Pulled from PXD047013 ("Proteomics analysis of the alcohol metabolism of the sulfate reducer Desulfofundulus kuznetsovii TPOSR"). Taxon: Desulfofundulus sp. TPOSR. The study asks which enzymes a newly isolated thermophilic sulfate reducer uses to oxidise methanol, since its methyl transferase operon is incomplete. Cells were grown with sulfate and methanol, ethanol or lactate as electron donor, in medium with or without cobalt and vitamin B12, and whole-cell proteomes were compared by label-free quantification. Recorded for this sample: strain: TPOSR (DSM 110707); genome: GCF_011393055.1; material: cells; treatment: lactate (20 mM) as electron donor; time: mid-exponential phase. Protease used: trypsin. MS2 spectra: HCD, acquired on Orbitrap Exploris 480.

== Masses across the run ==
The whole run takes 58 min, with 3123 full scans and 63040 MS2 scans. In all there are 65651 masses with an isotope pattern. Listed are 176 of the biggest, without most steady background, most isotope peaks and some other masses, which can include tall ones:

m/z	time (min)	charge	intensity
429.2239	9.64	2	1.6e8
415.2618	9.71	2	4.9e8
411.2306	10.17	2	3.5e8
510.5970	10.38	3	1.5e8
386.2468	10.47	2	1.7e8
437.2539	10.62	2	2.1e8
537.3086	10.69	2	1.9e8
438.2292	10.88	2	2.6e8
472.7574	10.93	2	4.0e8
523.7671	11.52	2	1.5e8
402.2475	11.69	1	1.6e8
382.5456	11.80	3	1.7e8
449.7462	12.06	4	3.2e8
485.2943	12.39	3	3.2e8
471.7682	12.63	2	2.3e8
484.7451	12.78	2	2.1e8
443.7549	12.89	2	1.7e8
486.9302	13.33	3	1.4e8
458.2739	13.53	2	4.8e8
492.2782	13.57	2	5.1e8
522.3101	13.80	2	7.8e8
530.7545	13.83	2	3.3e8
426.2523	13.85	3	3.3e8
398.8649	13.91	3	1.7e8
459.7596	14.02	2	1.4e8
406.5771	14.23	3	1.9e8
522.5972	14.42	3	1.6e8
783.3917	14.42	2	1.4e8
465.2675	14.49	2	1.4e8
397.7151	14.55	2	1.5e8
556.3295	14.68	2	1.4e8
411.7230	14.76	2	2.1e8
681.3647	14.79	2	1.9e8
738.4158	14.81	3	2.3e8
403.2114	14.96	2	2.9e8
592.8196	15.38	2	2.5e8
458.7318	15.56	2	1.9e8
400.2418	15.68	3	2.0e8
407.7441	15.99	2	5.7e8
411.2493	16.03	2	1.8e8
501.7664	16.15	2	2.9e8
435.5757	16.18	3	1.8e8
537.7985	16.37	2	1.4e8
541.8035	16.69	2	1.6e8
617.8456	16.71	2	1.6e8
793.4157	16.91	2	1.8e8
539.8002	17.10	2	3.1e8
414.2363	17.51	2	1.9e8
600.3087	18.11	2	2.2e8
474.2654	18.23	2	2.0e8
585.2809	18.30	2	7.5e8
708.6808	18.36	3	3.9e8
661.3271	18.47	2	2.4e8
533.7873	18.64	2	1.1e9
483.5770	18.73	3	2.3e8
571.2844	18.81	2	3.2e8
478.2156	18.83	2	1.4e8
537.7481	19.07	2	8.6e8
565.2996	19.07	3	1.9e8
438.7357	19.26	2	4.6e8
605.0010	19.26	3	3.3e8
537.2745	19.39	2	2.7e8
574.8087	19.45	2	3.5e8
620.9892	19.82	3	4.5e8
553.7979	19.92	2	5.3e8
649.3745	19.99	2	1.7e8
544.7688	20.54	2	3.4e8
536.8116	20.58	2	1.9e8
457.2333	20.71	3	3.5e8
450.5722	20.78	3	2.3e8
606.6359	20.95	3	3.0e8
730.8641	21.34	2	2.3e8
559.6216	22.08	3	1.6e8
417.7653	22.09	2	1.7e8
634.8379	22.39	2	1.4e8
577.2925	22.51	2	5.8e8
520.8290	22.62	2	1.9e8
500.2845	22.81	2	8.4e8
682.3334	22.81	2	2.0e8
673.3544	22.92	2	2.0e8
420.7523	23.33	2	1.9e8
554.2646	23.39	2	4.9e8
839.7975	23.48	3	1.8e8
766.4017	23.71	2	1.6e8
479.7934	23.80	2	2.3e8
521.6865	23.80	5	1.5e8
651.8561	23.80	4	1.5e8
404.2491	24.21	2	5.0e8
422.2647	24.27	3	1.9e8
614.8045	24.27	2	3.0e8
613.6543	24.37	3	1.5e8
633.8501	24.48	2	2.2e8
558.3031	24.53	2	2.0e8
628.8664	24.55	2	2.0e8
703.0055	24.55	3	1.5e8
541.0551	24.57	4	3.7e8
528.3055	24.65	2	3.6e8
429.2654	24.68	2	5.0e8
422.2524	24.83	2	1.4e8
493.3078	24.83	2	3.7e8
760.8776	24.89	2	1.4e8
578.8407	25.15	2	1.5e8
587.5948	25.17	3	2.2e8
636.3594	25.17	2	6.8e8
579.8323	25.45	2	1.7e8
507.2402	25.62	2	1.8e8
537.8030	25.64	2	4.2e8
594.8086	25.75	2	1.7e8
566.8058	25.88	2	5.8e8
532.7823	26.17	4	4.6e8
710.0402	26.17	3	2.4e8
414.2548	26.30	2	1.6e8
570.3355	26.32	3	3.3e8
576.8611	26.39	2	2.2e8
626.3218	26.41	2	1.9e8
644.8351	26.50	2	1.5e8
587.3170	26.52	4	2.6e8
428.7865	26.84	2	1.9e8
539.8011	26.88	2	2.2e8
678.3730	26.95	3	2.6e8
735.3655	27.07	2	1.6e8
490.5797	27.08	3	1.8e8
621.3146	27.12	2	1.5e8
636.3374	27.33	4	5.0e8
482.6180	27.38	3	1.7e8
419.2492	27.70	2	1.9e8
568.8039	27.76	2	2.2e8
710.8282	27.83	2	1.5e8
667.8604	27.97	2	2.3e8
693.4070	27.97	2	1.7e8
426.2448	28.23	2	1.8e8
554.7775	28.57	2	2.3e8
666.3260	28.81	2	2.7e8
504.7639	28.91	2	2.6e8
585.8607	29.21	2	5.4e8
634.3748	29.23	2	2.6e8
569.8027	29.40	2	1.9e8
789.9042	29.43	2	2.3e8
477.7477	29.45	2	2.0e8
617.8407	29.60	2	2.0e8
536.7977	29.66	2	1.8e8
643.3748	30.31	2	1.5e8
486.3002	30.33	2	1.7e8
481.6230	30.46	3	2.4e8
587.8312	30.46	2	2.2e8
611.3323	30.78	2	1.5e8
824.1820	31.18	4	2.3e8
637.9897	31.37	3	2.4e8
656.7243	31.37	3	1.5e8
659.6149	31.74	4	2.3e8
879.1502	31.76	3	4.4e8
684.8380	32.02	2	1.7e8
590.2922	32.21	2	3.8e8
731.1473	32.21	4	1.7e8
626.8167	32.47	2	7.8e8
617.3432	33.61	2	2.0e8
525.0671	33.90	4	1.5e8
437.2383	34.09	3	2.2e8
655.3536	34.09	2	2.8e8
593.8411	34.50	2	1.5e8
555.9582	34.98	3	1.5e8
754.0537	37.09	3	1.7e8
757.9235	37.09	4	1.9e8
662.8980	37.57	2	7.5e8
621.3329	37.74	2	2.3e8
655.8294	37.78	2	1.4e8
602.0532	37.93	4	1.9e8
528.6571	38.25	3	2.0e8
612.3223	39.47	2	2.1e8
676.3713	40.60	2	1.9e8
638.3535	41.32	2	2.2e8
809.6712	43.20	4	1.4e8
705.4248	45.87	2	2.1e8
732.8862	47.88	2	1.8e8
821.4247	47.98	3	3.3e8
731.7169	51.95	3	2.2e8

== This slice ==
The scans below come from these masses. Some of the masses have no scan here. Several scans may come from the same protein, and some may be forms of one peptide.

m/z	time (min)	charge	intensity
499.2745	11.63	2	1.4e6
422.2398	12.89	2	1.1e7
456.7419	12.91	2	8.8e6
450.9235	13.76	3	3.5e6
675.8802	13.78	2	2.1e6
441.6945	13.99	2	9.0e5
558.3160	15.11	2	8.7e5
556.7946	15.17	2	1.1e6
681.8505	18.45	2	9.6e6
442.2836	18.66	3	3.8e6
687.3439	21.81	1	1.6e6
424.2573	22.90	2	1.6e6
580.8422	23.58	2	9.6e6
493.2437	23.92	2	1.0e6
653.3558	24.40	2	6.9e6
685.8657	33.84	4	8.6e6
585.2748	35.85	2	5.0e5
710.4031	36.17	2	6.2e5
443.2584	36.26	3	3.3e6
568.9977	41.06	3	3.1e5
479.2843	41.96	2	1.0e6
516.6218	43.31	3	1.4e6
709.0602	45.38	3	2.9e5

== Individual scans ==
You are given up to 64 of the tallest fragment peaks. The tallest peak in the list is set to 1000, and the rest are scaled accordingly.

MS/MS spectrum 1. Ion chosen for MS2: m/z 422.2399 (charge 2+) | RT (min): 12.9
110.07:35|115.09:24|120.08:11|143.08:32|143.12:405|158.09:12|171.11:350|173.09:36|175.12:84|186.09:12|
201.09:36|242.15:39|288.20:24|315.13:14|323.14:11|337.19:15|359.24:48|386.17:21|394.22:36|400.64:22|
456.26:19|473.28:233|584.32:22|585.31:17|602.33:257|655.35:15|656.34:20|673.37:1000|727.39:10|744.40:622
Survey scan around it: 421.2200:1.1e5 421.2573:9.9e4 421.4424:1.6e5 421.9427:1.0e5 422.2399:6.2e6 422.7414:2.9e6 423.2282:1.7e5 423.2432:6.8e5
Identified fragments:
m/z 673.37: y6
m/z 744.40: y7
m/z 143.12: a2
m/z 171.11: b2
m/z 602.33: y5
m/z 473.28: y4
m/z 175.12: y1
m/z 359.24: y3
m/z 242.15: b3
m/z 173.09: internal-AE-CO
m/z 201.09: internal-AE
m/z 143.08: internal-AA
m/z 288.20: y2
m/z 115.09: internal-AA-CO
m/z 584.32: y5-H2O
m/z 386.17: internal-AAEN
m/z 656.34: y6-NH3
m/z 456.26: y4-NH3
m/z 655.35: y6-H2O
m/z 337.19: y6++
m/z 315.13: internal-AEN
m/z 186.09: internal-NA
m/z 158.09: y1-NH3
Peptide call: VAAENALR
Estimated confidence: confident, 99%
Source protein: DNA-binding transcriptional regulator, LysR family (SAMN02745219_01473, A0A1M6FHP0, Desulfofundulus thermosubterraneus)

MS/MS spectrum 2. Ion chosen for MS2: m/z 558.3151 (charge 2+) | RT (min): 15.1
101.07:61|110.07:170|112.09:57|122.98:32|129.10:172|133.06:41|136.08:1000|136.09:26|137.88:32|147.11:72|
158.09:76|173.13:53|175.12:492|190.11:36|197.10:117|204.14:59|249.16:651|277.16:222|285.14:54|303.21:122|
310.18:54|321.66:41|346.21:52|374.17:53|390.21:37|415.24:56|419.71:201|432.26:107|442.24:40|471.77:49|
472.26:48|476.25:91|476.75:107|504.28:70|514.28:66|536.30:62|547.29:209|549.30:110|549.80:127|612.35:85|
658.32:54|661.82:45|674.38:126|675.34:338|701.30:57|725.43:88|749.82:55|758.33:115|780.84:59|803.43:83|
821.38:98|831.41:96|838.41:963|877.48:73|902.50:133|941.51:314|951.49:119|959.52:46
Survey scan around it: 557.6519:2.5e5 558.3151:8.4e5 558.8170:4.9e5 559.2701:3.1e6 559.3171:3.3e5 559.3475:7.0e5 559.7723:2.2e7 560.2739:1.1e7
Identified fragments:
m/z 175.12: y1
m/z 941.51: b9
m/z 902.50: y8
m/z 549.80: parent-NH3++
m/z 674.38: y6
m/z 197.10: b2-NH3
m/z 725.43: b7
m/z 612.35: b6
m/z 803.43: y7
m/z 158.09: y1-NH3
m/z 504.28: y4
m/z 112.09: R-NH3 immonium
m/z 374.17: y3-NH3
m/z 442.24: b4
Peptide call: GRVEAVITDR
Estimated confidence: confident, 99%
Source protein: Polar amino acid transport system substrate-binding protein (SAMN02745219_03357, A0A1M6M7V8, Desulfofundulus thermosubterraneus)

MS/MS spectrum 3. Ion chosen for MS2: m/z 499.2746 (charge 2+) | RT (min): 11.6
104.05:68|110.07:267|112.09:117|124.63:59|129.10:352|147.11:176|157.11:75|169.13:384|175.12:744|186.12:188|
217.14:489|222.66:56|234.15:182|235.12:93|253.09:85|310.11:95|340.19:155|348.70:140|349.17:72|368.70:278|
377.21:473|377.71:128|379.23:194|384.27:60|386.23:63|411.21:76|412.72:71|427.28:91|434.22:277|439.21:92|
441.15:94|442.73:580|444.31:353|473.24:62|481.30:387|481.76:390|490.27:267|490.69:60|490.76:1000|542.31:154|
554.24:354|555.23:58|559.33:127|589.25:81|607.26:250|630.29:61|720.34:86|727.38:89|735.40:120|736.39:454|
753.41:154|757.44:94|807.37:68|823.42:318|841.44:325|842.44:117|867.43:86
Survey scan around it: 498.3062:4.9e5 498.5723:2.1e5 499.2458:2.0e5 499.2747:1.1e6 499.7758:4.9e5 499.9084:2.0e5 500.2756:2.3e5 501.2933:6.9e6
Identified fragments:
m/z 490.76: parent-NH3++
m/z 175.12: y1
m/z 442.73: y7++
m/z 217.14: a2
m/z 377.21: y6++
m/z 736.39: y6-NH3
m/z 554.24: b5
m/z 444.31: y3
m/z 823.42: b7
m/z 368.70: y6-NH3++
m/z 434.22: y7-NH3++
m/z 110.07: H immonium
m/z 490.27: parent-H2O++
m/z 340.19: y5-NH3++
m/z 753.41: y6
m/z 542.31: y4-NH3
m/z 348.70: y5++
m/z 559.33: y4
m/z 735.40: y6-H2O
m/z 112.09: R-NH3 immonium
m/z 310.11: internal-GHD
m/z 441.15: internal-MGHD
m/z 439.21: b4
m/z 427.28: y3-NH3
m/z 867.43: y7-NH3
m/z 253.09: internal-HD
m/z 157.11: y1-H2O
m/z 104.05: M immonium
Peptide call: LMGHDLRR
Estimated confidence: confident, 98%
Source protein: Predicted amino acid dehydrogenase (SAMN02745219_02727, A0A1M6JXE3, Desulfofundulus thermosubterraneus)

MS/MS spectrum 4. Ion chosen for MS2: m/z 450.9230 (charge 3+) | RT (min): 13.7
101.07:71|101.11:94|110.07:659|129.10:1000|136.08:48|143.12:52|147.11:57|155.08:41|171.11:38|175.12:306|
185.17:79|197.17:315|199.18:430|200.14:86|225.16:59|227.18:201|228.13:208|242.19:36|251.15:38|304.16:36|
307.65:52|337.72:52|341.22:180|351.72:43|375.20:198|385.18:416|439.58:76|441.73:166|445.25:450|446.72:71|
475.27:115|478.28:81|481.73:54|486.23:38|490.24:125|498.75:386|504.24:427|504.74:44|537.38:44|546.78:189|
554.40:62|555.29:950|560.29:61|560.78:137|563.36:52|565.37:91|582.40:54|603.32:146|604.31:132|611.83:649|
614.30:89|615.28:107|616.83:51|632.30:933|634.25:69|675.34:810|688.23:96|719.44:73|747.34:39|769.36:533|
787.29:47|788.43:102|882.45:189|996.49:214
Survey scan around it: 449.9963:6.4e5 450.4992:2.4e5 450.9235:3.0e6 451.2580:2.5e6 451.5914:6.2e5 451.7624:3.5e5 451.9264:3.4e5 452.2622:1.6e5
Identified fragments:
m/z 555.29: y9++
m/z 632.30: y5
m/z 110.07: H immonium
m/z 611.83: y10++
m/z 769.36: y6
m/z 445.25: parent-NH3+++
m/z 199.18: internal-IL-CO
m/z 504.24: y4
m/z 385.18: y6++
m/z 498.75: y8++
m/z 175.12: y1
m/z 996.49: y8
m/z 228.13: internal-LN
m/z 227.18: internal-IL
m/z 375.20: y3
m/z 882.45: y7
m/z 546.78: y9-NH3++
m/z 341.22: internal-ILN
m/z 441.73: y7++
m/z 603.32: y10-NH3++
m/z 490.24: y8-NH3++
m/z 615.28: y5-NH3
m/z 101.11: a1
m/z 565.37: b5-NH3
m/z 614.30: y5-H2O
m/z 200.14: internal-LN-CO
m/z 478.28: internal-LNLH
m/z 101.07: Q immonium
m/z 554.40: a5
m/z 225.16: b2-NH3
m/z 582.40: b5
m/z 307.65: y5-H2O++
m/z 351.72: b6-NH3++
m/z 251.15: internal-LH
m/z 486.23: y4-H2O
m/z 242.19: b2
m/z 304.16: y2
Peptide call: KILNLHQEAER
Estimated confidence: confident, 99%
Source protein: DNA-binding transcriptional regulator, LysR family (SAMN02745219_01473, A0A1M6FHP0, Desulfofundulus thermosubterraneus)

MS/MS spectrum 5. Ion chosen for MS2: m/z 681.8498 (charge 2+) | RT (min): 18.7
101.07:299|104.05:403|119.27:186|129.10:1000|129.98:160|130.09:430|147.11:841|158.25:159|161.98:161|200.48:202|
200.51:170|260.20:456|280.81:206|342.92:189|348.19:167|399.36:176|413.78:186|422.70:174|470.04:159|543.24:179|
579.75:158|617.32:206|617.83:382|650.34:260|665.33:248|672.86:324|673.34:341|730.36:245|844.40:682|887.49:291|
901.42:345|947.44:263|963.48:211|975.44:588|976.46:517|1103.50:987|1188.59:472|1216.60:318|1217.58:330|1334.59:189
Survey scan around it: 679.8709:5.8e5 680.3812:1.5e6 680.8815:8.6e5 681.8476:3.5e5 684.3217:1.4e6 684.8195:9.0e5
Identified fragments: -
Peptide call: unknown

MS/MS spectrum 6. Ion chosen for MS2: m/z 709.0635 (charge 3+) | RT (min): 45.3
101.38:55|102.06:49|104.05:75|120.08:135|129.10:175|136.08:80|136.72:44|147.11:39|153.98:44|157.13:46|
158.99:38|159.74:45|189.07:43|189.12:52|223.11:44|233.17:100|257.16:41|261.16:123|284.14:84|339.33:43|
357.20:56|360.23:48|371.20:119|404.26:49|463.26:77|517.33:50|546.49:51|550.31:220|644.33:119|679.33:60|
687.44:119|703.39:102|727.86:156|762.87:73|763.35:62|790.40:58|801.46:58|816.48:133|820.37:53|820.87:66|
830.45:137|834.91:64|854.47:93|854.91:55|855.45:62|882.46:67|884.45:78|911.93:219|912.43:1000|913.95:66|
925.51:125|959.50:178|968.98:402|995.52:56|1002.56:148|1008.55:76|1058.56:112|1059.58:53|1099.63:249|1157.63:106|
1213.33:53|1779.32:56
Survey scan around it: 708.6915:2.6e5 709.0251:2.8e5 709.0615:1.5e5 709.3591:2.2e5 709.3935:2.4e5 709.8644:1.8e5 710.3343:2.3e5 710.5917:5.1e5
Identified fragments:
m/z 1099.63: y10
m/z 550.31: y10++
m/z 129.10: y1-H2O
m/z 1002.56: y9
m/z 816.48: y8
m/z 925.51: b9
m/z 371.20: b7++
m/z 644.33: b6
m/z 687.44: y7
m/z 703.39: parent-NH3+++
m/z 854.47: b8
m/z 463.26: b9++
m/z 1008.55: b10-H2O
m/z 104.05: M immonium
m/z 357.20: internal-MKP
m/z 517.33: y5
m/z 404.26: y4
m/z 102.06: E immonium
m/z 189.07: b2
m/z 147.11: y1
Peptide call: MGMKPVPIATPWEGLISGLK
Estimated confidence: confident, 99%
Source protein: Polar amino acid transport system substrate-binding protein (SAMN02745219_03357, A0A1M6M7V8, Desulfofundulus thermosubterraneus)

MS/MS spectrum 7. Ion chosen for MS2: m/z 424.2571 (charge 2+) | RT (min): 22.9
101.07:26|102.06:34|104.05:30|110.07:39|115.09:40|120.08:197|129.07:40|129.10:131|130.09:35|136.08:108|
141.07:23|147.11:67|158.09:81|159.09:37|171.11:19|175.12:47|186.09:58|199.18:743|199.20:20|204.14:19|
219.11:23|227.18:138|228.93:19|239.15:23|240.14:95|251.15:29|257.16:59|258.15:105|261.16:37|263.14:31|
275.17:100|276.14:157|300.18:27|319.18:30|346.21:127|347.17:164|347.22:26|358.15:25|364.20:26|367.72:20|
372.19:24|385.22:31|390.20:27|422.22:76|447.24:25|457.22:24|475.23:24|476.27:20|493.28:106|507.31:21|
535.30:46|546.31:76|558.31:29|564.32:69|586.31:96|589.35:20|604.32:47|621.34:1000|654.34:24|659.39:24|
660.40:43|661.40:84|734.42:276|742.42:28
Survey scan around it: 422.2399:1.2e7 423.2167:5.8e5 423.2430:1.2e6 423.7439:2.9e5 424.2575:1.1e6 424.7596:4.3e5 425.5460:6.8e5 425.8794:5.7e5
Identified fragments:
m/z 621.34: y6
m/z 199.18: a2
m/z 734.42: y7
m/z 120.08: F immonium
m/z 347.17: internal-FAQ
m/z 276.14: internal-GAF
m/z 227.18: b2
m/z 129.10: y1-H2O
m/z 346.21: y3
m/z 493.28: y4
m/z 258.15: y2-NH3
m/z 275.17: y2
m/z 564.32: y5
m/z 147.11: y1
m/z 257.16: y2-H2O
m/z 604.32: y6-NH3
m/z 129.07: internal-GA
m/z 130.09: y1-NH3
m/z 101.07: Q immonium
m/z 219.11: internal-AF
m/z 171.11: internal-LG
Peptide call: LLGAFAQK
Estimated confidence: confident, 99%
Source protein: DNA-binding transcriptional regulator, LysR family (SAMN02745219_01473, A0A1M6FHP0, Desulfofundulus thermosubterraneus)

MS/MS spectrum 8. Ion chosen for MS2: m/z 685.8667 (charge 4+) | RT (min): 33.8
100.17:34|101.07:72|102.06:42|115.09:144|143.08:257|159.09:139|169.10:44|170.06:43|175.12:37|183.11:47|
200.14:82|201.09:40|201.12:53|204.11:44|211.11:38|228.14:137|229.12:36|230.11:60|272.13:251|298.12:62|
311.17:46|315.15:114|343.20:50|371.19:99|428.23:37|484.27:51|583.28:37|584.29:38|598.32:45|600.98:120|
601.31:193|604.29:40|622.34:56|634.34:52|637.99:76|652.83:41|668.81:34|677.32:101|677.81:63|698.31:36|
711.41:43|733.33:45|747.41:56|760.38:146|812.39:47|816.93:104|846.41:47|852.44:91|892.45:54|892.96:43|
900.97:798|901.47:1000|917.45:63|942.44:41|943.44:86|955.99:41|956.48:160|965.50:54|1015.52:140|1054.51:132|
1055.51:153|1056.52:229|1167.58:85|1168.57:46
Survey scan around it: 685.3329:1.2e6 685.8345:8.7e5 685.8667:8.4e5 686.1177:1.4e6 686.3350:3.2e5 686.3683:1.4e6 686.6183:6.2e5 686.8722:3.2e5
Identified fragments:
m/z 901.47: y15++ iso1
m/z 900.97: y15++
m/z 143.08: b2
m/z 272.13: b3
m/z 601.31: y15+++ iso1
m/z 956.48: y16-NH3++
m/z 1055.51: y8 iso1
m/z 760.38: y12++
m/z 115.09: a2
m/z 1015.52: y17++
m/z 228.14: internal-LN
m/z 1054.51: y8
m/z 600.98: y15+++
m/z 816.93: y13++
m/z 371.19: b4
m/z 852.44: y14++
m/z 200.14: internal-LN-CO
m/z 101.07: Q immonium
m/z 917.45: y7
m/z 230.11: internal-TQ
m/z 892.45: y15-NH3++
m/z 201.12: internal-IS
m/z 634.34: internal-PAISQH
m/z 484.27: b5
m/z 343.20: a4
m/z 846.41: y6
m/z 183.11: internal-IS-H2O
m/z 733.33: y5
m/z 598.32: b6
m/z 169.10: internal-PA
m/z 711.41: b7
m/z 102.06: E immonium
m/z 955.99: y16-H2O++
m/z 652.83: y10++
m/z 604.29: y4
m/z 201.09: internal-AE
m/z 211.11: internal-EV-H2O
m/z 175.12: y1
m/z 229.12: internal-EV
Peptide call: AAEVLNLTQPAISQHIHALEEHYR
Estimated confidence: confident, 99%
Source protein: DNA-binding transcriptional regulator, LysR family (SAMN02745219_01473, A0A1M6FHP0, Desulfofundulus thermosubterraneus)

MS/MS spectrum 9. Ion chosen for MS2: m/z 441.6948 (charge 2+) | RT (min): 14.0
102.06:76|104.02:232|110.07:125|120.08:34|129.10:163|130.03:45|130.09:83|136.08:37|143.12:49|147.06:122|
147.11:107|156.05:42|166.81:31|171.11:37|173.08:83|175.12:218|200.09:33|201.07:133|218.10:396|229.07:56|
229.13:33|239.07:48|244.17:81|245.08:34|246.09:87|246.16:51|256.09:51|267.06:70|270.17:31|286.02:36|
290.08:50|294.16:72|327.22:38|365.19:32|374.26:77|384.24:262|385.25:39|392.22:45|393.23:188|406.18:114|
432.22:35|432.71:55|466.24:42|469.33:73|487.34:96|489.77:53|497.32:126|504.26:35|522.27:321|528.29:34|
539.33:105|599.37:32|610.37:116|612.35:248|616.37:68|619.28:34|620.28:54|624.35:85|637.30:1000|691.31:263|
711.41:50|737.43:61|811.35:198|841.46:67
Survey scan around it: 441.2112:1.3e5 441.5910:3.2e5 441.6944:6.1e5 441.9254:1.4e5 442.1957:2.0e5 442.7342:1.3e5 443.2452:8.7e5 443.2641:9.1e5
Identified fragments:
m/z 637.30: y5
m/z 218.10: a2
m/z 522.27: y4
m/z 175.12: y1
m/z 811.35: y6
m/z 393.23: y3
m/z 406.18: y6++
m/z 246.09: b2
m/z 102.06: E immonium
m/z 246.16: y2
m/z 504.26: y4-H2O
m/z 120.08: F immonium
m/z 229.13: y2-NH3
Peptide call: AC[Propionamide]DEFAR
Estimated confidence: confident, 99%
Source protein: DNA-binding transcriptional regulator, LysR family (SAMN02745219_01473, A0A1M6FHP0, Desulfofundulus thermosubterraneus)

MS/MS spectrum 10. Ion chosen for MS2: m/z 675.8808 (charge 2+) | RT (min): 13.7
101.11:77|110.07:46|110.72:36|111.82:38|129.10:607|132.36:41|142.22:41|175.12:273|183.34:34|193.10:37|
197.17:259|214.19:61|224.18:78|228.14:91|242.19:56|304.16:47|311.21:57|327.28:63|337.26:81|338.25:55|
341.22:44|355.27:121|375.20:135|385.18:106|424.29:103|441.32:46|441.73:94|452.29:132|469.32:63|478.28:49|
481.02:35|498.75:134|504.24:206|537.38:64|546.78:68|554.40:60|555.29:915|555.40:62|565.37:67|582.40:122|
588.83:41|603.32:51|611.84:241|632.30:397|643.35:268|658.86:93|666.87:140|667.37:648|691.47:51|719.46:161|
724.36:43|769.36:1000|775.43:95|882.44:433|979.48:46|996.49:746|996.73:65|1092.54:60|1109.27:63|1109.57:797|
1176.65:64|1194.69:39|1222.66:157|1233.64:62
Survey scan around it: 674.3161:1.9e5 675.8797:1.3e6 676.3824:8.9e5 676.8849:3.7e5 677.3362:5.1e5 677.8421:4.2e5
The same neutral mass as scan 4, at another charge and at about the same time. Shared peaks include scan 4's y6, y6++, y7, y7++, y8, y8++, y9++ and y10++.
Identified fragments:
m/z 769.36: y6
m/z 555.29: y9++
m/z 1109.57: y9
m/z 996.49: y8
m/z 667.37: parent-NH3++
m/z 882.44: y7
m/z 632.30: y5
m/z 175.12: y1
m/z 611.84: y10++
m/z 504.24: y4
m/z 719.46: b6
m/z 1222.66: y10
m/z 666.87: parent-H2O++
m/z 375.20: y3
m/z 498.75: y8++
m/z 452.29: b4-NH3
m/z 582.40: b5
m/z 355.27: b3
m/z 385.18: y6++
m/z 441.73: y7++
m/z 228.14: internal-LN
m/z 337.26: b3-H2O
m/z 224.18: b2-H2O
m/z 101.11: a1
m/z 546.78: y9-NH3++
m/z 565.37: b5-NH3
m/z 1176.65: b10
m/z 469.32: b4
m/z 327.28: a3
m/z 214.19: a2
m/z 1092.54: y9-NH3
m/z 554.40: a5
m/z 242.19: b2
m/z 338.25: b3-NH3
m/z 691.47: a6
m/z 603.32: y10-NH3++
m/z 478.28: internal-LNLH
m/z 304.16: y2
m/z 110.07: H immonium
m/z 979.48: y8-NH3
m/z 341.22: internal-ILN
m/z 588.83: b10++
Peptide call: KILNLHQEAER
Estimated confidence: confident, 99%
Source protein: DNA-binding transcriptional regulator, LysR family (SAMN02745219_01473, A0A1M6FHP0, Desulfofundulus thermosubterraneus)

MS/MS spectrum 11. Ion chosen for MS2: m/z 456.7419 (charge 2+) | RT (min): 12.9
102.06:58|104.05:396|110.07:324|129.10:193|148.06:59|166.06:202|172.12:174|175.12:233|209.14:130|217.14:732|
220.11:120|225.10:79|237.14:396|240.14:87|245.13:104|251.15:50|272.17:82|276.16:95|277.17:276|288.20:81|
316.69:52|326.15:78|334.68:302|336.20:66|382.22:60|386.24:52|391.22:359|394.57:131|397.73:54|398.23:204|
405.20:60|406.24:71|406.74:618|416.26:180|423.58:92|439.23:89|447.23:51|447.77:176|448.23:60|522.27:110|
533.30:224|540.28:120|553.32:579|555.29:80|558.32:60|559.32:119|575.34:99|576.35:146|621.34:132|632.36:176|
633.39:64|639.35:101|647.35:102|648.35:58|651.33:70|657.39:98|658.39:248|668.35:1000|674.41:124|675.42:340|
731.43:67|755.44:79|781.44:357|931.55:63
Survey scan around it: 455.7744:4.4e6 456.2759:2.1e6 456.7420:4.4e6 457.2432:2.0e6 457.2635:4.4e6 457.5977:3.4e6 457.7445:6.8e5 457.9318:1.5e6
Identified fragments:
m/z 668.35: y5
m/z 217.14: a2
m/z 553.32: y4
m/z 104.05: M immonium
m/z 391.22: y6++
m/z 781.44: y6
m/z 110.07: H immonium
m/z 334.68: y5++
m/z 277.17: y4++
m/z 175.12: y1
m/z 416.26: y3
m/z 245.13: b2
m/z 288.20: y2
m/z 651.33: y5-NH3
m/z 448.23: parent-NH3++
m/z 382.22: y6-H2O++
Peptide call: MLDHQLR
Estimated confidence: confident, 99%
Source protein: DNA-binding transcriptional regulator, LysR family (SAMN02745219_01473, A0A1M6FHP0, Desulfofundulus thermosubterraneus)
Another precursor seems to contribute: TSHITVVVKEKE (3+), giving y1 148.06, y2 276.16, b3 326.15, y3 405.20, b4 439.23, y4 533.30, b5 540.28, y5 632.36, b6 639.35, y6 731.43, y8 931.55

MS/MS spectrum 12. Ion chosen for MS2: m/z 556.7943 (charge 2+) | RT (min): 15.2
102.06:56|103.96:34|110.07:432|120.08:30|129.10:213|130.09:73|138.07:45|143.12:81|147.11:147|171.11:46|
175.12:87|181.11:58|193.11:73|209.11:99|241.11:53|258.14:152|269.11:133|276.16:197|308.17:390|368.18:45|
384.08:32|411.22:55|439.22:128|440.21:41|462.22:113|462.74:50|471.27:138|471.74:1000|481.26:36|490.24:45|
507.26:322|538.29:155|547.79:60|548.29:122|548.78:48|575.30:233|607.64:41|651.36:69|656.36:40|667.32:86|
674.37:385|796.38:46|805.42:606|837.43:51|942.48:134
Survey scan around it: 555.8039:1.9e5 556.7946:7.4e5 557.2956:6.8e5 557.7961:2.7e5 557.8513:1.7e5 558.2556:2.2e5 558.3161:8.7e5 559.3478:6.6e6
Identified fragments:
m/z 471.74: y8++
m/z 805.42: y7
m/z 110.07: H immonium
m/z 308.17: b3
m/z 674.37: y6
m/z 507.26: y9++
m/z 575.30: y5
m/z 129.10: y1-H2O
m/z 276.16: y2
m/z 538.29: b5
m/z 258.14: y2-H2O
m/z 147.11: y1
m/z 942.48: y8
m/z 269.11: internal-HM
m/z 439.22: b4
m/z 548.29: parent-NH3++
m/z 462.22: y4
m/z 209.11: internal-AH
m/z 143.12: a2
m/z 130.09: y1-NH3
m/z 651.36: b6
m/z 547.79: parent-H2O++
m/z 181.11: internal-AH-CO
m/z 102.06: E immonium
m/z 411.22: a4
m/z 241.11: internal-HM-CO
m/z 837.43: b8
m/z 171.11: b2
m/z 656.36: y6-H2O
m/z 481.26: internal-HMVL
Peptide call: VAHMVLGEEK
Estimated confidence: confident, 99%
Source protein: NAD/GMP synthase domain-containing protein (SAMN02745219_01425, A0A1M6FAM8, Desulfofundulus thermosubterraneus)

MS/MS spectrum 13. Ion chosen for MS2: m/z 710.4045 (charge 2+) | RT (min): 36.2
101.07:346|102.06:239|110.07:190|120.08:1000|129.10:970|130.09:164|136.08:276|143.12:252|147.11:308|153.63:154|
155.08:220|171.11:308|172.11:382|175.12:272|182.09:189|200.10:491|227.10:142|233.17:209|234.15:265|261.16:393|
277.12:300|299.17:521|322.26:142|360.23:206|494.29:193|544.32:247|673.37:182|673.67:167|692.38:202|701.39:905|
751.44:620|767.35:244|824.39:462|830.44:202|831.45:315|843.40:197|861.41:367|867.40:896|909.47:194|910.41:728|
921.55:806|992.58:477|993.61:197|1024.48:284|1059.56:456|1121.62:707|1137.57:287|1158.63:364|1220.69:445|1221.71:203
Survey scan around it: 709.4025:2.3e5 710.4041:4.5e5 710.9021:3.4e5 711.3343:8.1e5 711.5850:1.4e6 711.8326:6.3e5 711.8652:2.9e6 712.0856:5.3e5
Identified fragments:
m/z 120.08: F immonium
m/z 129.10: y1-H2O
m/z 701.39: parent-H2O++
m/z 921.55: y9
m/z 1121.62: y11
m/z 751.44: y7
m/z 299.17: b3
m/z 200.10: b2
m/z 992.58: y10
m/z 1220.69: y12
m/z 261.16: internal-FL
m/z 172.11: a2
m/z 101.07: a1
m/z 171.11: internal-AV
m/z 147.11: y1
m/z 234.15: y2
m/z 143.12: internal-AV-CO
m/z 102.06: E immonium
m/z 233.17: internal-FL-CO
m/z 909.47: b10-NH3
m/z 494.29: y4
m/z 182.09: b2-H2O
m/z 130.09: y1-NH3
Peptide call: QAVEAGLGISFLSK
Estimated confidence: fairly confident, 90%
Source protein: DNA-binding transcriptional regulator, LysR family (SAMN02745219_01473, A0A1M6FHP0, Desulfofundulus thermosubterraneus)

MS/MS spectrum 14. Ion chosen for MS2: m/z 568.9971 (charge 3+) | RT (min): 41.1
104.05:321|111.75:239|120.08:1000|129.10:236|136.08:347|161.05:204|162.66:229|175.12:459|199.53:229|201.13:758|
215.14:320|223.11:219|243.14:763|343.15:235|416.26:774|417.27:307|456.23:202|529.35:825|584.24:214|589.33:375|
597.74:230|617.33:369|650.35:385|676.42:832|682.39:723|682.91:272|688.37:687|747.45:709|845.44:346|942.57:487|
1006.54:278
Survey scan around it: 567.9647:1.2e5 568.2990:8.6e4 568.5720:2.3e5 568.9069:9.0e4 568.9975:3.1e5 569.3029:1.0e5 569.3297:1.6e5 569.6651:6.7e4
Identified fragments:
m/z 120.08: F immonium
m/z 676.42: y5
m/z 529.35: y4
m/z 416.26: y3
m/z 243.14: b2
m/z 682.39: y11++
m/z 747.45: y6
m/z 688.37: internal-PKDYLA
m/z 175.12: y1
m/z 617.33: internal-PKDYL
m/z 136.08: Y immonium
m/z 845.44: b7
m/z 215.14: a2
Peptide call: IEVPKDYLAFIIQR
Estimated confidence: confident, 99%
Source protein: NAD/GMP synthase domain-containing protein (SAMN02745219_01425, A0A1M6FAM8, Desulfofundulus thermosubterraneus)

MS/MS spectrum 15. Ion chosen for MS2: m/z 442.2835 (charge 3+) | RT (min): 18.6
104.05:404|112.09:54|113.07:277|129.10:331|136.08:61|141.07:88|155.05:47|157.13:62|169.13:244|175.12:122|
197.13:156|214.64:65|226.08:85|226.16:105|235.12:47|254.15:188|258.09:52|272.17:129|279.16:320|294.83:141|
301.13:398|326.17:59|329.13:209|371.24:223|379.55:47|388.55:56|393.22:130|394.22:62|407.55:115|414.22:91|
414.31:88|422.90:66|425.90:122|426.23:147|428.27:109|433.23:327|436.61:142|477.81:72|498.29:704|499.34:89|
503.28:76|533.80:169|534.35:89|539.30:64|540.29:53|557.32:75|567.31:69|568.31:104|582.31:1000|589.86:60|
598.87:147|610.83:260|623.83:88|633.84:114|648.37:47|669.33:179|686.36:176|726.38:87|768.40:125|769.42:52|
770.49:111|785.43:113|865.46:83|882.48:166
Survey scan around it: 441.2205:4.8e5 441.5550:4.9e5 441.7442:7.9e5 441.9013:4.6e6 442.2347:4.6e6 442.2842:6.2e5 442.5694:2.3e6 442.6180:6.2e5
Identified fragments:
m/z 371.24: y3
m/z 598.87: y11++
m/z 436.61: parent-NH3+++
m/z 175.12: y1
m/z 770.49: y7
m/z 499.34: y4
m/z 534.35: y10++
m/z 477.81: y9++
m/z 589.86: y11-H2O++
m/z 112.09: R-NH3 immonium
Peptide call: KELALGTIKPVR
Estimated confidence: fairly confident, 90%
Source protein: DNA-binding transcriptional regulator, LysR family (SAMN02745219_01473, A0A1M6FHP0, Desulfofundulus thermosubterraneus)

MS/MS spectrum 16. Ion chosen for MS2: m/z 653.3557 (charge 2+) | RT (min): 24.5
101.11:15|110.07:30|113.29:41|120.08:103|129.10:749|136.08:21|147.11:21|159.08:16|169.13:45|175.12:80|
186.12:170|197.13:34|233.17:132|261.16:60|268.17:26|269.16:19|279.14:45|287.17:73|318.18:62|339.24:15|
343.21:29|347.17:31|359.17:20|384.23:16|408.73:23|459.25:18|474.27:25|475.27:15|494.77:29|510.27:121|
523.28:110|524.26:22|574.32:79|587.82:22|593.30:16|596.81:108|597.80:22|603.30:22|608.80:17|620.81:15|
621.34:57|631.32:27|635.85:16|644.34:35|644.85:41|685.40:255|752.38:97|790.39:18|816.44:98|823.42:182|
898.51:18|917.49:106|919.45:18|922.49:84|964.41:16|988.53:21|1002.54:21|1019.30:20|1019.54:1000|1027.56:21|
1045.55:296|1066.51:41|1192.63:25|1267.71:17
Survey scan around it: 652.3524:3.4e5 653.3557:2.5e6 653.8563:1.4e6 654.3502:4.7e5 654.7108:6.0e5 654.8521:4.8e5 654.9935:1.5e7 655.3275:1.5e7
Identified fragments:
m/z 1019.54: y9
m/z 823.42: y7
m/z 186.12: internal-GK
m/z 510.27: y9++
m/z 120.08: F immonium
m/z 752.38: y6
m/z 922.49: y8
m/z 175.12: y1
m/z 574.32: y10++
m/z 287.17: b3
m/z 318.18: internal-FGI
m/z 621.34: y5
m/z 169.13: internal-PV-CO
m/z 644.85: parent-NH3++
m/z 197.13: internal-PV
m/z 268.17: internal-PVA
m/z 474.27: y4
m/z 603.30: internal-PVAMFG
m/z 1002.54: b10
m/z 269.16: b3-H2O
m/z 384.23: b4
m/z 159.08: b2
m/z 101.11: K immonium
Peptide call: TGKPVAMFGIER
Estimated confidence: confident, 99%
Source protein: (2R)-sulfolactate sulfo-lyase subunit beta (SAMN02745219_00775, A0A1M6CVZ7, Desulfofundulus thermosubterraneus)

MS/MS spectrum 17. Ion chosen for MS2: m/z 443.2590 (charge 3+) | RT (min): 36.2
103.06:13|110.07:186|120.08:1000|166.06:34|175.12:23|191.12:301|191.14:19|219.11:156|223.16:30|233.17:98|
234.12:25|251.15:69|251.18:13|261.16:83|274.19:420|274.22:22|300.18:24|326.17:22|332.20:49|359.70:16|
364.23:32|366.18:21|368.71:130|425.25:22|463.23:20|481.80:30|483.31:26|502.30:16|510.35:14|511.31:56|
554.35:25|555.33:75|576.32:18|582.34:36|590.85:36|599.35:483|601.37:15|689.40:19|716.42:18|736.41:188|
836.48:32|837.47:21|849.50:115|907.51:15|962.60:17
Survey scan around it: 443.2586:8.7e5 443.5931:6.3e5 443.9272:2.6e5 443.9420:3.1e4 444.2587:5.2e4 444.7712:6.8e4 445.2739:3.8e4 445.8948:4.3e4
Identified fragments:
m/z 120.08: F immonium
m/z 599.35: y5
m/z 274.19: y2
m/z 191.12: a2
m/z 736.41: y6
m/z 110.07: H immonium
m/z 219.11: b2
m/z 368.71: y6++
m/z 849.50: y7
m/z 233.17: internal-FI-CO
m/z 261.16: internal-FI
m/z 555.33: y9++
m/z 251.15: internal-IH
m/z 511.31: internal-FIIH
m/z 332.20: internal-AFI
m/z 582.34: y10-NH3++
m/z 590.85: y10++
m/z 364.23: internal-IIH
m/z 223.16: internal-IH-CO
m/z 481.80: y8++
m/z 300.18: y5++
m/z 175.12: y1
m/z 326.17: internal-PLD
m/z 425.25: y7++
m/z 366.18: b3
m/z 463.23: internal-HPLD
m/z 359.70: y6-H2O++
m/z 502.30: y4
Peptide call: FAFIIHPLDVR
Estimated confidence: confident, 99%
Source protein: Predicted amino acid dehydrogenase (SAMN02745219_02727, A0A1M6JXE3, Desulfofundulus thermosubterraneus)

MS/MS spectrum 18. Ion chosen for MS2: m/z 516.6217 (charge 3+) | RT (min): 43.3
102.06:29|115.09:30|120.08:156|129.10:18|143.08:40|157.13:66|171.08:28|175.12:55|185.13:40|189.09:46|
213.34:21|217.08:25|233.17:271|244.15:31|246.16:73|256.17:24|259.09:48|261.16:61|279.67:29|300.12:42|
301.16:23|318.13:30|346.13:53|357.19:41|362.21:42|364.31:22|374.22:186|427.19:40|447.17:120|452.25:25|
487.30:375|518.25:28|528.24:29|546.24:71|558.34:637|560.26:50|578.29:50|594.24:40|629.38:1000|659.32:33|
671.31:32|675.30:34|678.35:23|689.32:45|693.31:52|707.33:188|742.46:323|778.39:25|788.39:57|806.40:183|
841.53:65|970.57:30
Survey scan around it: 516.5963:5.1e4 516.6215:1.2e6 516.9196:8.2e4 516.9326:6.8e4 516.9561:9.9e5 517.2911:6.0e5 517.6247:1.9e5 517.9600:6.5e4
Identified fragments:
m/z 629.38: y6
m/z 558.34: y5
m/z 487.30: y4
m/z 742.46: y7
m/z 233.17: a2
m/z 707.33: b6
m/z 374.22: y3
m/z 806.40: b7
m/z 120.08: F immonium
m/z 447.17: internal-TSEE
m/z 246.16: y2
m/z 157.13: internal-IA-CO
m/z 841.53: y8
m/z 261.16: b2
m/z 788.39: b7-H2O
m/z 175.12: y1
m/z 346.13: internal-SEE
m/z 578.29: b5
m/z 259.09: internal-EE
m/z 189.09: internal-TS
m/z 689.32: b6-H2O
m/z 300.12: internal-TSE-H2O
m/z 362.21: b3
m/z 357.19: y3-NH3
m/z 143.08: internal-AA
m/z 185.13: internal-IA
m/z 244.15: y4++
m/z 318.13: internal-TSE
m/z 970.57: y9
m/z 115.09: internal-AA-CO
m/z 102.06: E immonium
m/z 279.67: y5++
m/z 171.08: internal-TS-H2O
m/z 217.08: internal-SE
m/z 256.17: internal-IAA
Peptide call: FITSEEVIAALQAR
Estimated confidence: confident, 99%
Source protein: DNA-binding transcriptional regulator, LysR family (SAMN02745219_01473, A0A1M6FHP0, Desulfofundulus thermosubterraneus)

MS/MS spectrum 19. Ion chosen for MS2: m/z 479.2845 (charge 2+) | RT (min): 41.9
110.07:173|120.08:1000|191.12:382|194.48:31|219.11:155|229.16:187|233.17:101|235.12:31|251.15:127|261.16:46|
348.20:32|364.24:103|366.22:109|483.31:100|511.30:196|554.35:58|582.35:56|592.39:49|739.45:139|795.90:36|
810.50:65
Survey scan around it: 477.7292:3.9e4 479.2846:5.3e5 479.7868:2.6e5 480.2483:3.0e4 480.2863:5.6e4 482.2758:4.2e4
Against scan 17, the neutral mass is about 370.20 Da lighter. Shared peaks include that scan's b2. Moved by the same mass: that scan's y5 to 229.16 (y2 here), y6 to 366.22 (y3 here).
Identified fragments:
m/z 120.08: F immonium
m/z 191.12: a2
m/z 511.30: internal-FIIH
m/z 229.16: y2
m/z 110.07: H immonium
m/z 219.11: b2
m/z 739.45: y6
m/z 251.15: internal-IH
m/z 366.22: y3
m/z 364.24: internal-IIH
m/z 233.17: internal-FI-CO
m/z 810.50: y7
m/z 592.39: y5
m/z 261.16: internal-FI
m/z 235.12: internal-HP
Peptide call: FAFIIHPL
Estimated confidence: confident, 99%
Source protein: Predicted amino acid dehydrogenase (SAMN02745219_02727, A0A1M6JXE3, Desulfofundulus thermosubterraneus)

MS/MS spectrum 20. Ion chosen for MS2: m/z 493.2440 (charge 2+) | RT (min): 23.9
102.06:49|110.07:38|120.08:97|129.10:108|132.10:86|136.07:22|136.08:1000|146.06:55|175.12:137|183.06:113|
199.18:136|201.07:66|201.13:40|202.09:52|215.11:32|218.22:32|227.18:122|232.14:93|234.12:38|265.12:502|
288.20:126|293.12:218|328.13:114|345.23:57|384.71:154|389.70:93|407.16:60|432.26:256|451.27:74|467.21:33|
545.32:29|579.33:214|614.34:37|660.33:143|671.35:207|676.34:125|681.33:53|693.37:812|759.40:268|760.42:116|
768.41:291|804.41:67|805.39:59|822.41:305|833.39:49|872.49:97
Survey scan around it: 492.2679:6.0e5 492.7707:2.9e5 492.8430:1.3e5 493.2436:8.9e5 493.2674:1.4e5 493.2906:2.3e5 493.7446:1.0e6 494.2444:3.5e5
Identified fragments:
m/z 136.08: Y immonium
m/z 693.37: y6
m/z 265.12: a2
m/z 822.41: y7
m/z 432.26: y4
m/z 293.12: b2
m/z 579.33: y5
m/z 175.12: y1
m/z 676.34: y6-NH3
m/z 120.08: F immonium
m/z 232.14: y2
m/z 804.41: y7-H2O
m/z 407.16: b3
m/z 805.39: y7-NH3
m/z 345.23: y3
m/z 102.06: E immonium
m/z 201.13: internal-SL
m/z 215.11: y2-NH3
Peptide call: YENFSLGR
Estimated confidence: confident, 99%
Source protein: Predicted amino acid dehydrogenase (SAMN02745219_02727, A0A1M6JXE3, Desulfofundulus thermosubterraneus)

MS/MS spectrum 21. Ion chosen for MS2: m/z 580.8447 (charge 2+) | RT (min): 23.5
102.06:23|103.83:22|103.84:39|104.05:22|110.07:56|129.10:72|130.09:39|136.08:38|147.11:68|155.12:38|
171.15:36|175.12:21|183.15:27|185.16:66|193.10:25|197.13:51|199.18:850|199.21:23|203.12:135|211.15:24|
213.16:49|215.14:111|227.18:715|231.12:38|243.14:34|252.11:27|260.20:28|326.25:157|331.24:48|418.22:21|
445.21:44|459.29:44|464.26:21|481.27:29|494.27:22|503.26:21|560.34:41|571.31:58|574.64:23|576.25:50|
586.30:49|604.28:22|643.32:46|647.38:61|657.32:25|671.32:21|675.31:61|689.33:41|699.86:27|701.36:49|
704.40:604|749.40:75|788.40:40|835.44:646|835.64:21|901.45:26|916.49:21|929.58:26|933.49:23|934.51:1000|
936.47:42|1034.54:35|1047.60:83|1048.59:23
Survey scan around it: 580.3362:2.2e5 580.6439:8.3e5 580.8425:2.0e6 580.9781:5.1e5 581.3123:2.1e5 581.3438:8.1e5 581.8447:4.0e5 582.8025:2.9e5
Identified fragments:
m/z 934.51: y9
m/z 199.18: a2
m/z 227.18: b2
m/z 835.44: y8
m/z 704.40: y7
m/z 326.25: b3
m/z 203.12: internal-VM-CO
m/z 1047.60: y10
m/z 129.10: y1-H2O
m/z 147.11: y1
m/z 185.16: internal-IV-CO
m/z 647.38: y6
m/z 213.16: internal-IV
m/z 331.24: y3
m/z 459.29: y4
m/z 560.34: y5
m/z 130.09: y1-NH3
m/z 231.12: internal-VM
m/z 260.20: y2
m/z 104.05: M immonium
m/z 418.22: y8++
m/z 916.49: y9-H2O
Peptide call: IIVMGSTQAIK
Estimated confidence: confident, 99%
Source protein: DNA-binding transcriptional regulator, LysR family (SAMN02745219_01473, A0A1M6FHP0, Desulfofundulus thermosubterraneus)

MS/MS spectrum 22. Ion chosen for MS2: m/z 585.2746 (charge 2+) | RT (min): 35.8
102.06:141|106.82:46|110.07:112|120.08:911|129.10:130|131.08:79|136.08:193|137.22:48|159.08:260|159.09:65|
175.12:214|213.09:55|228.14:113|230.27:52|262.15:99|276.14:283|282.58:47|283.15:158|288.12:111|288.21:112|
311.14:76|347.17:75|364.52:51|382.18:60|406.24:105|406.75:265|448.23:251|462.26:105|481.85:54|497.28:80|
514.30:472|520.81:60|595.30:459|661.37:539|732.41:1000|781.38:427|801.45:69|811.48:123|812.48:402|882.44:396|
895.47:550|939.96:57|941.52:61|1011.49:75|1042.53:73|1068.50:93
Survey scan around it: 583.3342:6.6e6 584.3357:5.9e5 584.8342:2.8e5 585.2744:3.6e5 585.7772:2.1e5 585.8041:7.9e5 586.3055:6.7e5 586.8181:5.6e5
Identified fragments:
m/z 120.08: F immonium
m/z 595.30: y4
m/z 781.38: y5
m/z 882.44: y6
m/z 159.08: b2
m/z 448.23: y3
m/z 175.12: y1
m/z 102.06: E immonium
m/z 288.12: b3
m/z 262.15: y2
m/z 1068.50: y8
m/z 131.08: a2
m/z 1011.49: y7
m/z 159.09: W immonium
Peptide call: TGETWFWSR
Estimated confidence: confident, 99%
Source protein: Histidine biosynthesis bifunctional protein HisIE (hisI, A0A1M6IUC1, Desulfofundulus thermosubterraneus)

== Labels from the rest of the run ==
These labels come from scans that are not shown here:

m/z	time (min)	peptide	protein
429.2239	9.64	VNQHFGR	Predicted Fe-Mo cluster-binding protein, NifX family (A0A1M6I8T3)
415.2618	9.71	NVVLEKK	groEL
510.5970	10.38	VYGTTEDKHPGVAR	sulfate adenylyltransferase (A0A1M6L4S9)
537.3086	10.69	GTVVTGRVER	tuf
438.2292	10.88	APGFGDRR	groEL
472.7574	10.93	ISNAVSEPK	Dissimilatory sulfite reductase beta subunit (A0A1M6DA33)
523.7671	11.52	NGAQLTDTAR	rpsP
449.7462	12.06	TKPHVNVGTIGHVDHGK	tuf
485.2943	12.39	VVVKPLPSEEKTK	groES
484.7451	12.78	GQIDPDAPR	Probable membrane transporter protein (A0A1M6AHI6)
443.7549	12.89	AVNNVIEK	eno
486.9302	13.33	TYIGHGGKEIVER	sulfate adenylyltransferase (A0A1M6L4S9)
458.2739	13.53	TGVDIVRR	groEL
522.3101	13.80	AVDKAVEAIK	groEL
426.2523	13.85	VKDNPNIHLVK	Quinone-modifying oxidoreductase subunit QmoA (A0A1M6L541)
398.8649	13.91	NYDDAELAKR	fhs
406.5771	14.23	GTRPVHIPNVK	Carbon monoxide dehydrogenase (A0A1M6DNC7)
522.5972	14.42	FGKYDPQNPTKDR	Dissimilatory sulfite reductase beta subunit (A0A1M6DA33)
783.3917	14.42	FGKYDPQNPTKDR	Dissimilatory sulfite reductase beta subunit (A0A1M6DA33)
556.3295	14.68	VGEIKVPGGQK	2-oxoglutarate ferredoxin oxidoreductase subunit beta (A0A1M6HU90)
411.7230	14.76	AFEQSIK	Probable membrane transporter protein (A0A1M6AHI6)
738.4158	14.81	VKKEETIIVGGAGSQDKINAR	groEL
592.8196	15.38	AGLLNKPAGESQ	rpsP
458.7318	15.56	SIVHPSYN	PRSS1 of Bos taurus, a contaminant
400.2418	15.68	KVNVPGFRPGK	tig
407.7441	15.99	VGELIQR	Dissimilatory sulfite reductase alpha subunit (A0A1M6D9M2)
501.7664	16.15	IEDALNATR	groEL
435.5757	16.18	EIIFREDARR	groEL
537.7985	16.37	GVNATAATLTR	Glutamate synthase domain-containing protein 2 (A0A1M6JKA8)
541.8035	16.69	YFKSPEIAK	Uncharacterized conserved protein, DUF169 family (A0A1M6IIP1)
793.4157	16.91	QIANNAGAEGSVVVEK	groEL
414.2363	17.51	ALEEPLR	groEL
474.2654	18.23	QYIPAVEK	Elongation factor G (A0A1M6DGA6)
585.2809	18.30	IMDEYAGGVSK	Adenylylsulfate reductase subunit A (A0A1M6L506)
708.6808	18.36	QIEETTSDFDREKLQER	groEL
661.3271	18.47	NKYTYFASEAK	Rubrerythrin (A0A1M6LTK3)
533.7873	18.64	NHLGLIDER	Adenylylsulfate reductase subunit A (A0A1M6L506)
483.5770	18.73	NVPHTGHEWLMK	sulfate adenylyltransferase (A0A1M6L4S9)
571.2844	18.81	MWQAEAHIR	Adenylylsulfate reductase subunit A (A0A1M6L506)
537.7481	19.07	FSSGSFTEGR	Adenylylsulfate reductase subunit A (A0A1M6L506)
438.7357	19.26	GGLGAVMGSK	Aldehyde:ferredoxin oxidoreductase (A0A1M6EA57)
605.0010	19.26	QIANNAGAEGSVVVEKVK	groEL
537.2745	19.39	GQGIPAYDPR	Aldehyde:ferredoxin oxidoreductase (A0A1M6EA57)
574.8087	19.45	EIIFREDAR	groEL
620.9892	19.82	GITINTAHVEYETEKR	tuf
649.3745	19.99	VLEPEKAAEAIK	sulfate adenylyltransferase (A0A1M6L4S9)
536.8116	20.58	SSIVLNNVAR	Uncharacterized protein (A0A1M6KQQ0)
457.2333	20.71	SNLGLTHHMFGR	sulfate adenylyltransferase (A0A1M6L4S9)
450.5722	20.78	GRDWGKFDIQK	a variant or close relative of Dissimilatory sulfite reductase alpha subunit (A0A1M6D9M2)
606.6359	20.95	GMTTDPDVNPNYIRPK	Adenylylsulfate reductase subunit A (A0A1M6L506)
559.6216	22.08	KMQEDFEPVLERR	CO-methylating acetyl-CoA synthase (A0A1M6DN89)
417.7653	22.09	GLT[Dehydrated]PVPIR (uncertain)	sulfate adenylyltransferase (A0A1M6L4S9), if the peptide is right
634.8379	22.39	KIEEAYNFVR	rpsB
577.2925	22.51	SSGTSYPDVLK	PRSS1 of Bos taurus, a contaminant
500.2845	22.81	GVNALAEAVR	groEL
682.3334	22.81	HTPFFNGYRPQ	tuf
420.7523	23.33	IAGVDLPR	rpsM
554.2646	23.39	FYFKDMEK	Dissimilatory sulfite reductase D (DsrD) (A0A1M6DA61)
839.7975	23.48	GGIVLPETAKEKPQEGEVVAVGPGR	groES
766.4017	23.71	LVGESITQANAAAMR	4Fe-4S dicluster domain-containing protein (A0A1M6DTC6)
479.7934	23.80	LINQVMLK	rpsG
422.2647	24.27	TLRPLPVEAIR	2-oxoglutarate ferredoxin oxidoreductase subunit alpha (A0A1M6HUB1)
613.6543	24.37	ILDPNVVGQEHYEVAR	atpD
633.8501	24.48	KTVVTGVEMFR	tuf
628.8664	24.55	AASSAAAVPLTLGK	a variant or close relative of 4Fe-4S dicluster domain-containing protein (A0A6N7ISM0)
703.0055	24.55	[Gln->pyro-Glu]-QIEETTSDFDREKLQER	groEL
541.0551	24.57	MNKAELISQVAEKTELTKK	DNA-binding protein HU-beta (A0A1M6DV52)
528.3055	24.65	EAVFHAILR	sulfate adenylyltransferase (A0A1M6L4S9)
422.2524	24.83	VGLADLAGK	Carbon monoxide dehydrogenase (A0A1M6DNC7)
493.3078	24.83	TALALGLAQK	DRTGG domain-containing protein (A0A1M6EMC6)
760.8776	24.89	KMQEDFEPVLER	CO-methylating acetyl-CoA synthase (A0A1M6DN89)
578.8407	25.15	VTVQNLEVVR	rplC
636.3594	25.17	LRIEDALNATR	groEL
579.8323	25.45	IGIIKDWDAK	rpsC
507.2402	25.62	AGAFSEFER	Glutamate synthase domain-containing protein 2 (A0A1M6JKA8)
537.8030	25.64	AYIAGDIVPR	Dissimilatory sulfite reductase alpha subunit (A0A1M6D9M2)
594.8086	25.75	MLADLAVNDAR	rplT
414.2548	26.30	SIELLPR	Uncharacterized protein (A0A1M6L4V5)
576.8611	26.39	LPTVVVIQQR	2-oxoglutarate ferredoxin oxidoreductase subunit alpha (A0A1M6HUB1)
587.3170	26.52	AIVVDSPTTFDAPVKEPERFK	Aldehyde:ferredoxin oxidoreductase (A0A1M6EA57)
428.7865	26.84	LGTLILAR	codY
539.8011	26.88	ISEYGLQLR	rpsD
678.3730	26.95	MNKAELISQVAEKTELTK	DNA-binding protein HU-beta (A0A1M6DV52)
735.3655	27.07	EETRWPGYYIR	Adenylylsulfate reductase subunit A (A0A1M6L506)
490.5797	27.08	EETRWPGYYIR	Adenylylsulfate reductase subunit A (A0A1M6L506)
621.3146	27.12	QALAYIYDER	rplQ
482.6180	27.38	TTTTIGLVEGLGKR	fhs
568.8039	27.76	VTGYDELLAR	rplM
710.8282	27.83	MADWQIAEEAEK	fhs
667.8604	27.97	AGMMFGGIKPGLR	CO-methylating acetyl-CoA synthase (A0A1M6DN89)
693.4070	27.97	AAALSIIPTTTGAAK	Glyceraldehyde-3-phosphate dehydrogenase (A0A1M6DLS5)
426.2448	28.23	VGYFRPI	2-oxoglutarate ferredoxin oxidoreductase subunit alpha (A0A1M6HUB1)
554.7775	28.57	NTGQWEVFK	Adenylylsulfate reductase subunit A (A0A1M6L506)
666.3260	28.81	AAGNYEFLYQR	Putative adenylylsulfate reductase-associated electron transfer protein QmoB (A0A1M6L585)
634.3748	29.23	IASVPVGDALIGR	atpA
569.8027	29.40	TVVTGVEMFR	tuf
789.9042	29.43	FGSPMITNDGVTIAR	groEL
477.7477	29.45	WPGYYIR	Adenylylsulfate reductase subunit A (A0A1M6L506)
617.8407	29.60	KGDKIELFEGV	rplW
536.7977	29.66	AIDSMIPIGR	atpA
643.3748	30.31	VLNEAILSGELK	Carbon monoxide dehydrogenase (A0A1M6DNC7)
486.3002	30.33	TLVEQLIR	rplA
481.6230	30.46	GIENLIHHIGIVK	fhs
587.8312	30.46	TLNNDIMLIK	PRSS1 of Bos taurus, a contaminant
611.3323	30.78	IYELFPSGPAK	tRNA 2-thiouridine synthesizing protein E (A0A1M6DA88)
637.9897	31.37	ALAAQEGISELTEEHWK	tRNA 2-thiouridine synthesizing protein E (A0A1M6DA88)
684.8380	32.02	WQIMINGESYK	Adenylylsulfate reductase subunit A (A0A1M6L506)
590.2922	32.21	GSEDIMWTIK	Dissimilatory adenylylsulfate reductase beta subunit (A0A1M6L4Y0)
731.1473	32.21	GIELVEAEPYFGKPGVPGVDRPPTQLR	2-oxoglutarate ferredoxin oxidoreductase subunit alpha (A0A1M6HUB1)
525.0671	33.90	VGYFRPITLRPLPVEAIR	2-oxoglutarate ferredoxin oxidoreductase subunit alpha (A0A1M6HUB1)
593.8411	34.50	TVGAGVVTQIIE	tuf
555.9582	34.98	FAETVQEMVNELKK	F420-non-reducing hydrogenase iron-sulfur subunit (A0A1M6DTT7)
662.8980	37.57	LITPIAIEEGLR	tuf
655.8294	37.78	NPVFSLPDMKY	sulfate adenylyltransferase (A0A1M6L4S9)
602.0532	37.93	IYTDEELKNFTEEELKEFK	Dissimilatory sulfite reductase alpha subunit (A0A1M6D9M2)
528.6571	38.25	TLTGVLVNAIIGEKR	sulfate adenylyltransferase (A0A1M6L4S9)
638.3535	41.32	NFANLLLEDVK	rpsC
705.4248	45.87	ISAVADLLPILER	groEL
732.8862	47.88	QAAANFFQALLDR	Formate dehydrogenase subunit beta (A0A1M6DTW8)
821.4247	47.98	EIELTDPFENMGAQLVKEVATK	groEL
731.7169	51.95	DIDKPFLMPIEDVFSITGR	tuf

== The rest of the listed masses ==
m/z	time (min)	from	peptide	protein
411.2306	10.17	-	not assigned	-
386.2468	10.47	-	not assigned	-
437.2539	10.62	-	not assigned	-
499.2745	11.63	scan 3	LMGHDLRR	Predicted amino acid dehydrogenase (A0A1M6JXE3)
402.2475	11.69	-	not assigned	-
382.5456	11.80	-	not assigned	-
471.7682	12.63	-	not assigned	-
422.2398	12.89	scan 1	VAAENALR	DNA-binding transcriptional regulator, LysR family (A0A1M6FHP0)
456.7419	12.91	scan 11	MLDHQLR	DNA-binding transcriptional regulator, LysR family (A0A1M6FHP0)
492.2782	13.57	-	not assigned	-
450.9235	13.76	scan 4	KILNLHQEAER	DNA-binding transcriptional regulator, LysR family (A0A1M6FHP0)
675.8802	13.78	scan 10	KILNLHQEAER	DNA-binding transcriptional regulator, LysR family (A0A1M6FHP0)
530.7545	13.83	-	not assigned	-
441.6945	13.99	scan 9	AC[Propionamide]DEFAR	DNA-binding transcriptional regulator, LysR family (A0A1M6FHP0)
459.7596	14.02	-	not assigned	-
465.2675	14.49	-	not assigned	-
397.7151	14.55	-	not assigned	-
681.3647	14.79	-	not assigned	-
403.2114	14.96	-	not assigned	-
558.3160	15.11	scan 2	GRVEAVITDR	Polar amino acid transport system substrate-binding protein (A0A1M6M7V8)
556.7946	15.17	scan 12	VAHMVLGEEK	NAD/GMP synthase domain-containing protein (A0A1M6FAM8)
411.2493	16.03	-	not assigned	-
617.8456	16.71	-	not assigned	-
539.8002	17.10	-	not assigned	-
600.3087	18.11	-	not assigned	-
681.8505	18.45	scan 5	not assigned	-
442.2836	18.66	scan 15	KELALGTIKPVR	DNA-binding transcriptional regulator, LysR family (A0A1M6FHP0)
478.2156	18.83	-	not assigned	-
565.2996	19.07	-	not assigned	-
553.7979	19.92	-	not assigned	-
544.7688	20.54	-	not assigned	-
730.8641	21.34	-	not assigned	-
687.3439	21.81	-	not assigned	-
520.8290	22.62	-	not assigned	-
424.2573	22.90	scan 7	LLGAFAQK	DNA-binding transcriptional regulator, LysR family (A0A1M6FHP0)
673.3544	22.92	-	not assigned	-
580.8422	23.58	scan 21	IIVMGSTQAIK	DNA-binding transcriptional regulator, LysR family (A0A1M6FHP0)
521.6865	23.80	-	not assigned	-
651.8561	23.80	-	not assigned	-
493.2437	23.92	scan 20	YENFSLGR	Predicted amino acid dehydrogenase (A0A1M6JXE3)
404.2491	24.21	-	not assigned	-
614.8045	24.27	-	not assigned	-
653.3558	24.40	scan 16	TGKPVAMFGIER	(2R)-sulfolactate sulfo-lyase subunit beta (A0A1M6CVZ7)
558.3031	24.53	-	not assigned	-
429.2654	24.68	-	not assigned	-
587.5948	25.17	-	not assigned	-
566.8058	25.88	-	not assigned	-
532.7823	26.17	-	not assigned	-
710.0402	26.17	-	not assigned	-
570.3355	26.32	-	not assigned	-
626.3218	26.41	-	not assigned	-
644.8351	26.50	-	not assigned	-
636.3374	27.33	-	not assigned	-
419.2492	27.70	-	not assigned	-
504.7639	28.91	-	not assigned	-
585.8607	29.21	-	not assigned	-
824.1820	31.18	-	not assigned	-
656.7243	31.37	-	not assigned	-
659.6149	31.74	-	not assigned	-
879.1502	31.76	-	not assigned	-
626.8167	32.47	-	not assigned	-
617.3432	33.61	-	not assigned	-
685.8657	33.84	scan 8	AAEVLNLTQPAISQHIHALEEHYR	DNA-binding transcriptional regulator, LysR family (A0A1M6FHP0)
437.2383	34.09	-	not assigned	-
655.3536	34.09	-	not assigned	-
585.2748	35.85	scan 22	TGETWFWSR	hisI
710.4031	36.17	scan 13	QAVEAGLGISFLSK	DNA-binding transcriptional regulator, LysR family (A0A1M6FHP0)
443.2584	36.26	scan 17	FAFIIHPLDVR	Predicted amino acid dehydrogenase (A0A1M6JXE3)
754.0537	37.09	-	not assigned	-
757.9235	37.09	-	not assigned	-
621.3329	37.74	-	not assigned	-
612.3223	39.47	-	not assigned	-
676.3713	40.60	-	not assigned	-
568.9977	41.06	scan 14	IEVPKDYLAFIIQR	NAD/GMP synthase domain-containing protein (A0A1M6FAM8)
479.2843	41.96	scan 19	FAFIIHPL	Predicted amino acid dehydrogenase (A0A1M6JXE3)
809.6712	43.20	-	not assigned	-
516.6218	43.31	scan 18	FITSEEVIAALQAR	DNA-binding transcriptional regulator, LysR family (A0A1M6FHP0)
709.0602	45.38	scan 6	MGMKPVPIATPWEGLISGLK	Polar amino acid transport system substrate-binding protein (A0A1M6M7V8)

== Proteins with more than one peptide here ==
- Scans 1, 4, 7, 8, 9, 10, 11, 13, 15, 18 and 21: 10 peptides of DNA-binding transcriptional regulator, LysR family (SAMN02745219_01473, A0A1M6FHP0, Desulfofundulus thermosubterraneus). These scans cover residues 1-7, 21-44, 70-80, 109-116, 202-209, 218-242, 247-258 and 281-301 of its 302 residues.
- Scans 2 and 6: 2 peptides of Polar amino acid transport system substrate-binding protein (SAMN02745219_03357, A0A1M6M7V8, Desulfofundulus thermosubterraneus). These scans cover residues 70-89 and 178-187 of its 254 residues.
- Scans 3, 17, 19 and 20: 4 peptides of Predicted amino acid dehydrogenase (SAMN02745219_02727, A0A1M6JXE3, Desulfofundulus thermosubterraneus). These scans cover residues 4-14, 142-149 and 302-309 of its 369 residues.
- Scans 12 and 14: 2 peptides of NAD/GMP synthase domain-containing protein (SAMN02745219_01425, A0A1M6FAM8, Desulfofundulus thermosubterraneus). These scans cover residues 36-45 and 221-234 of its 268 residues.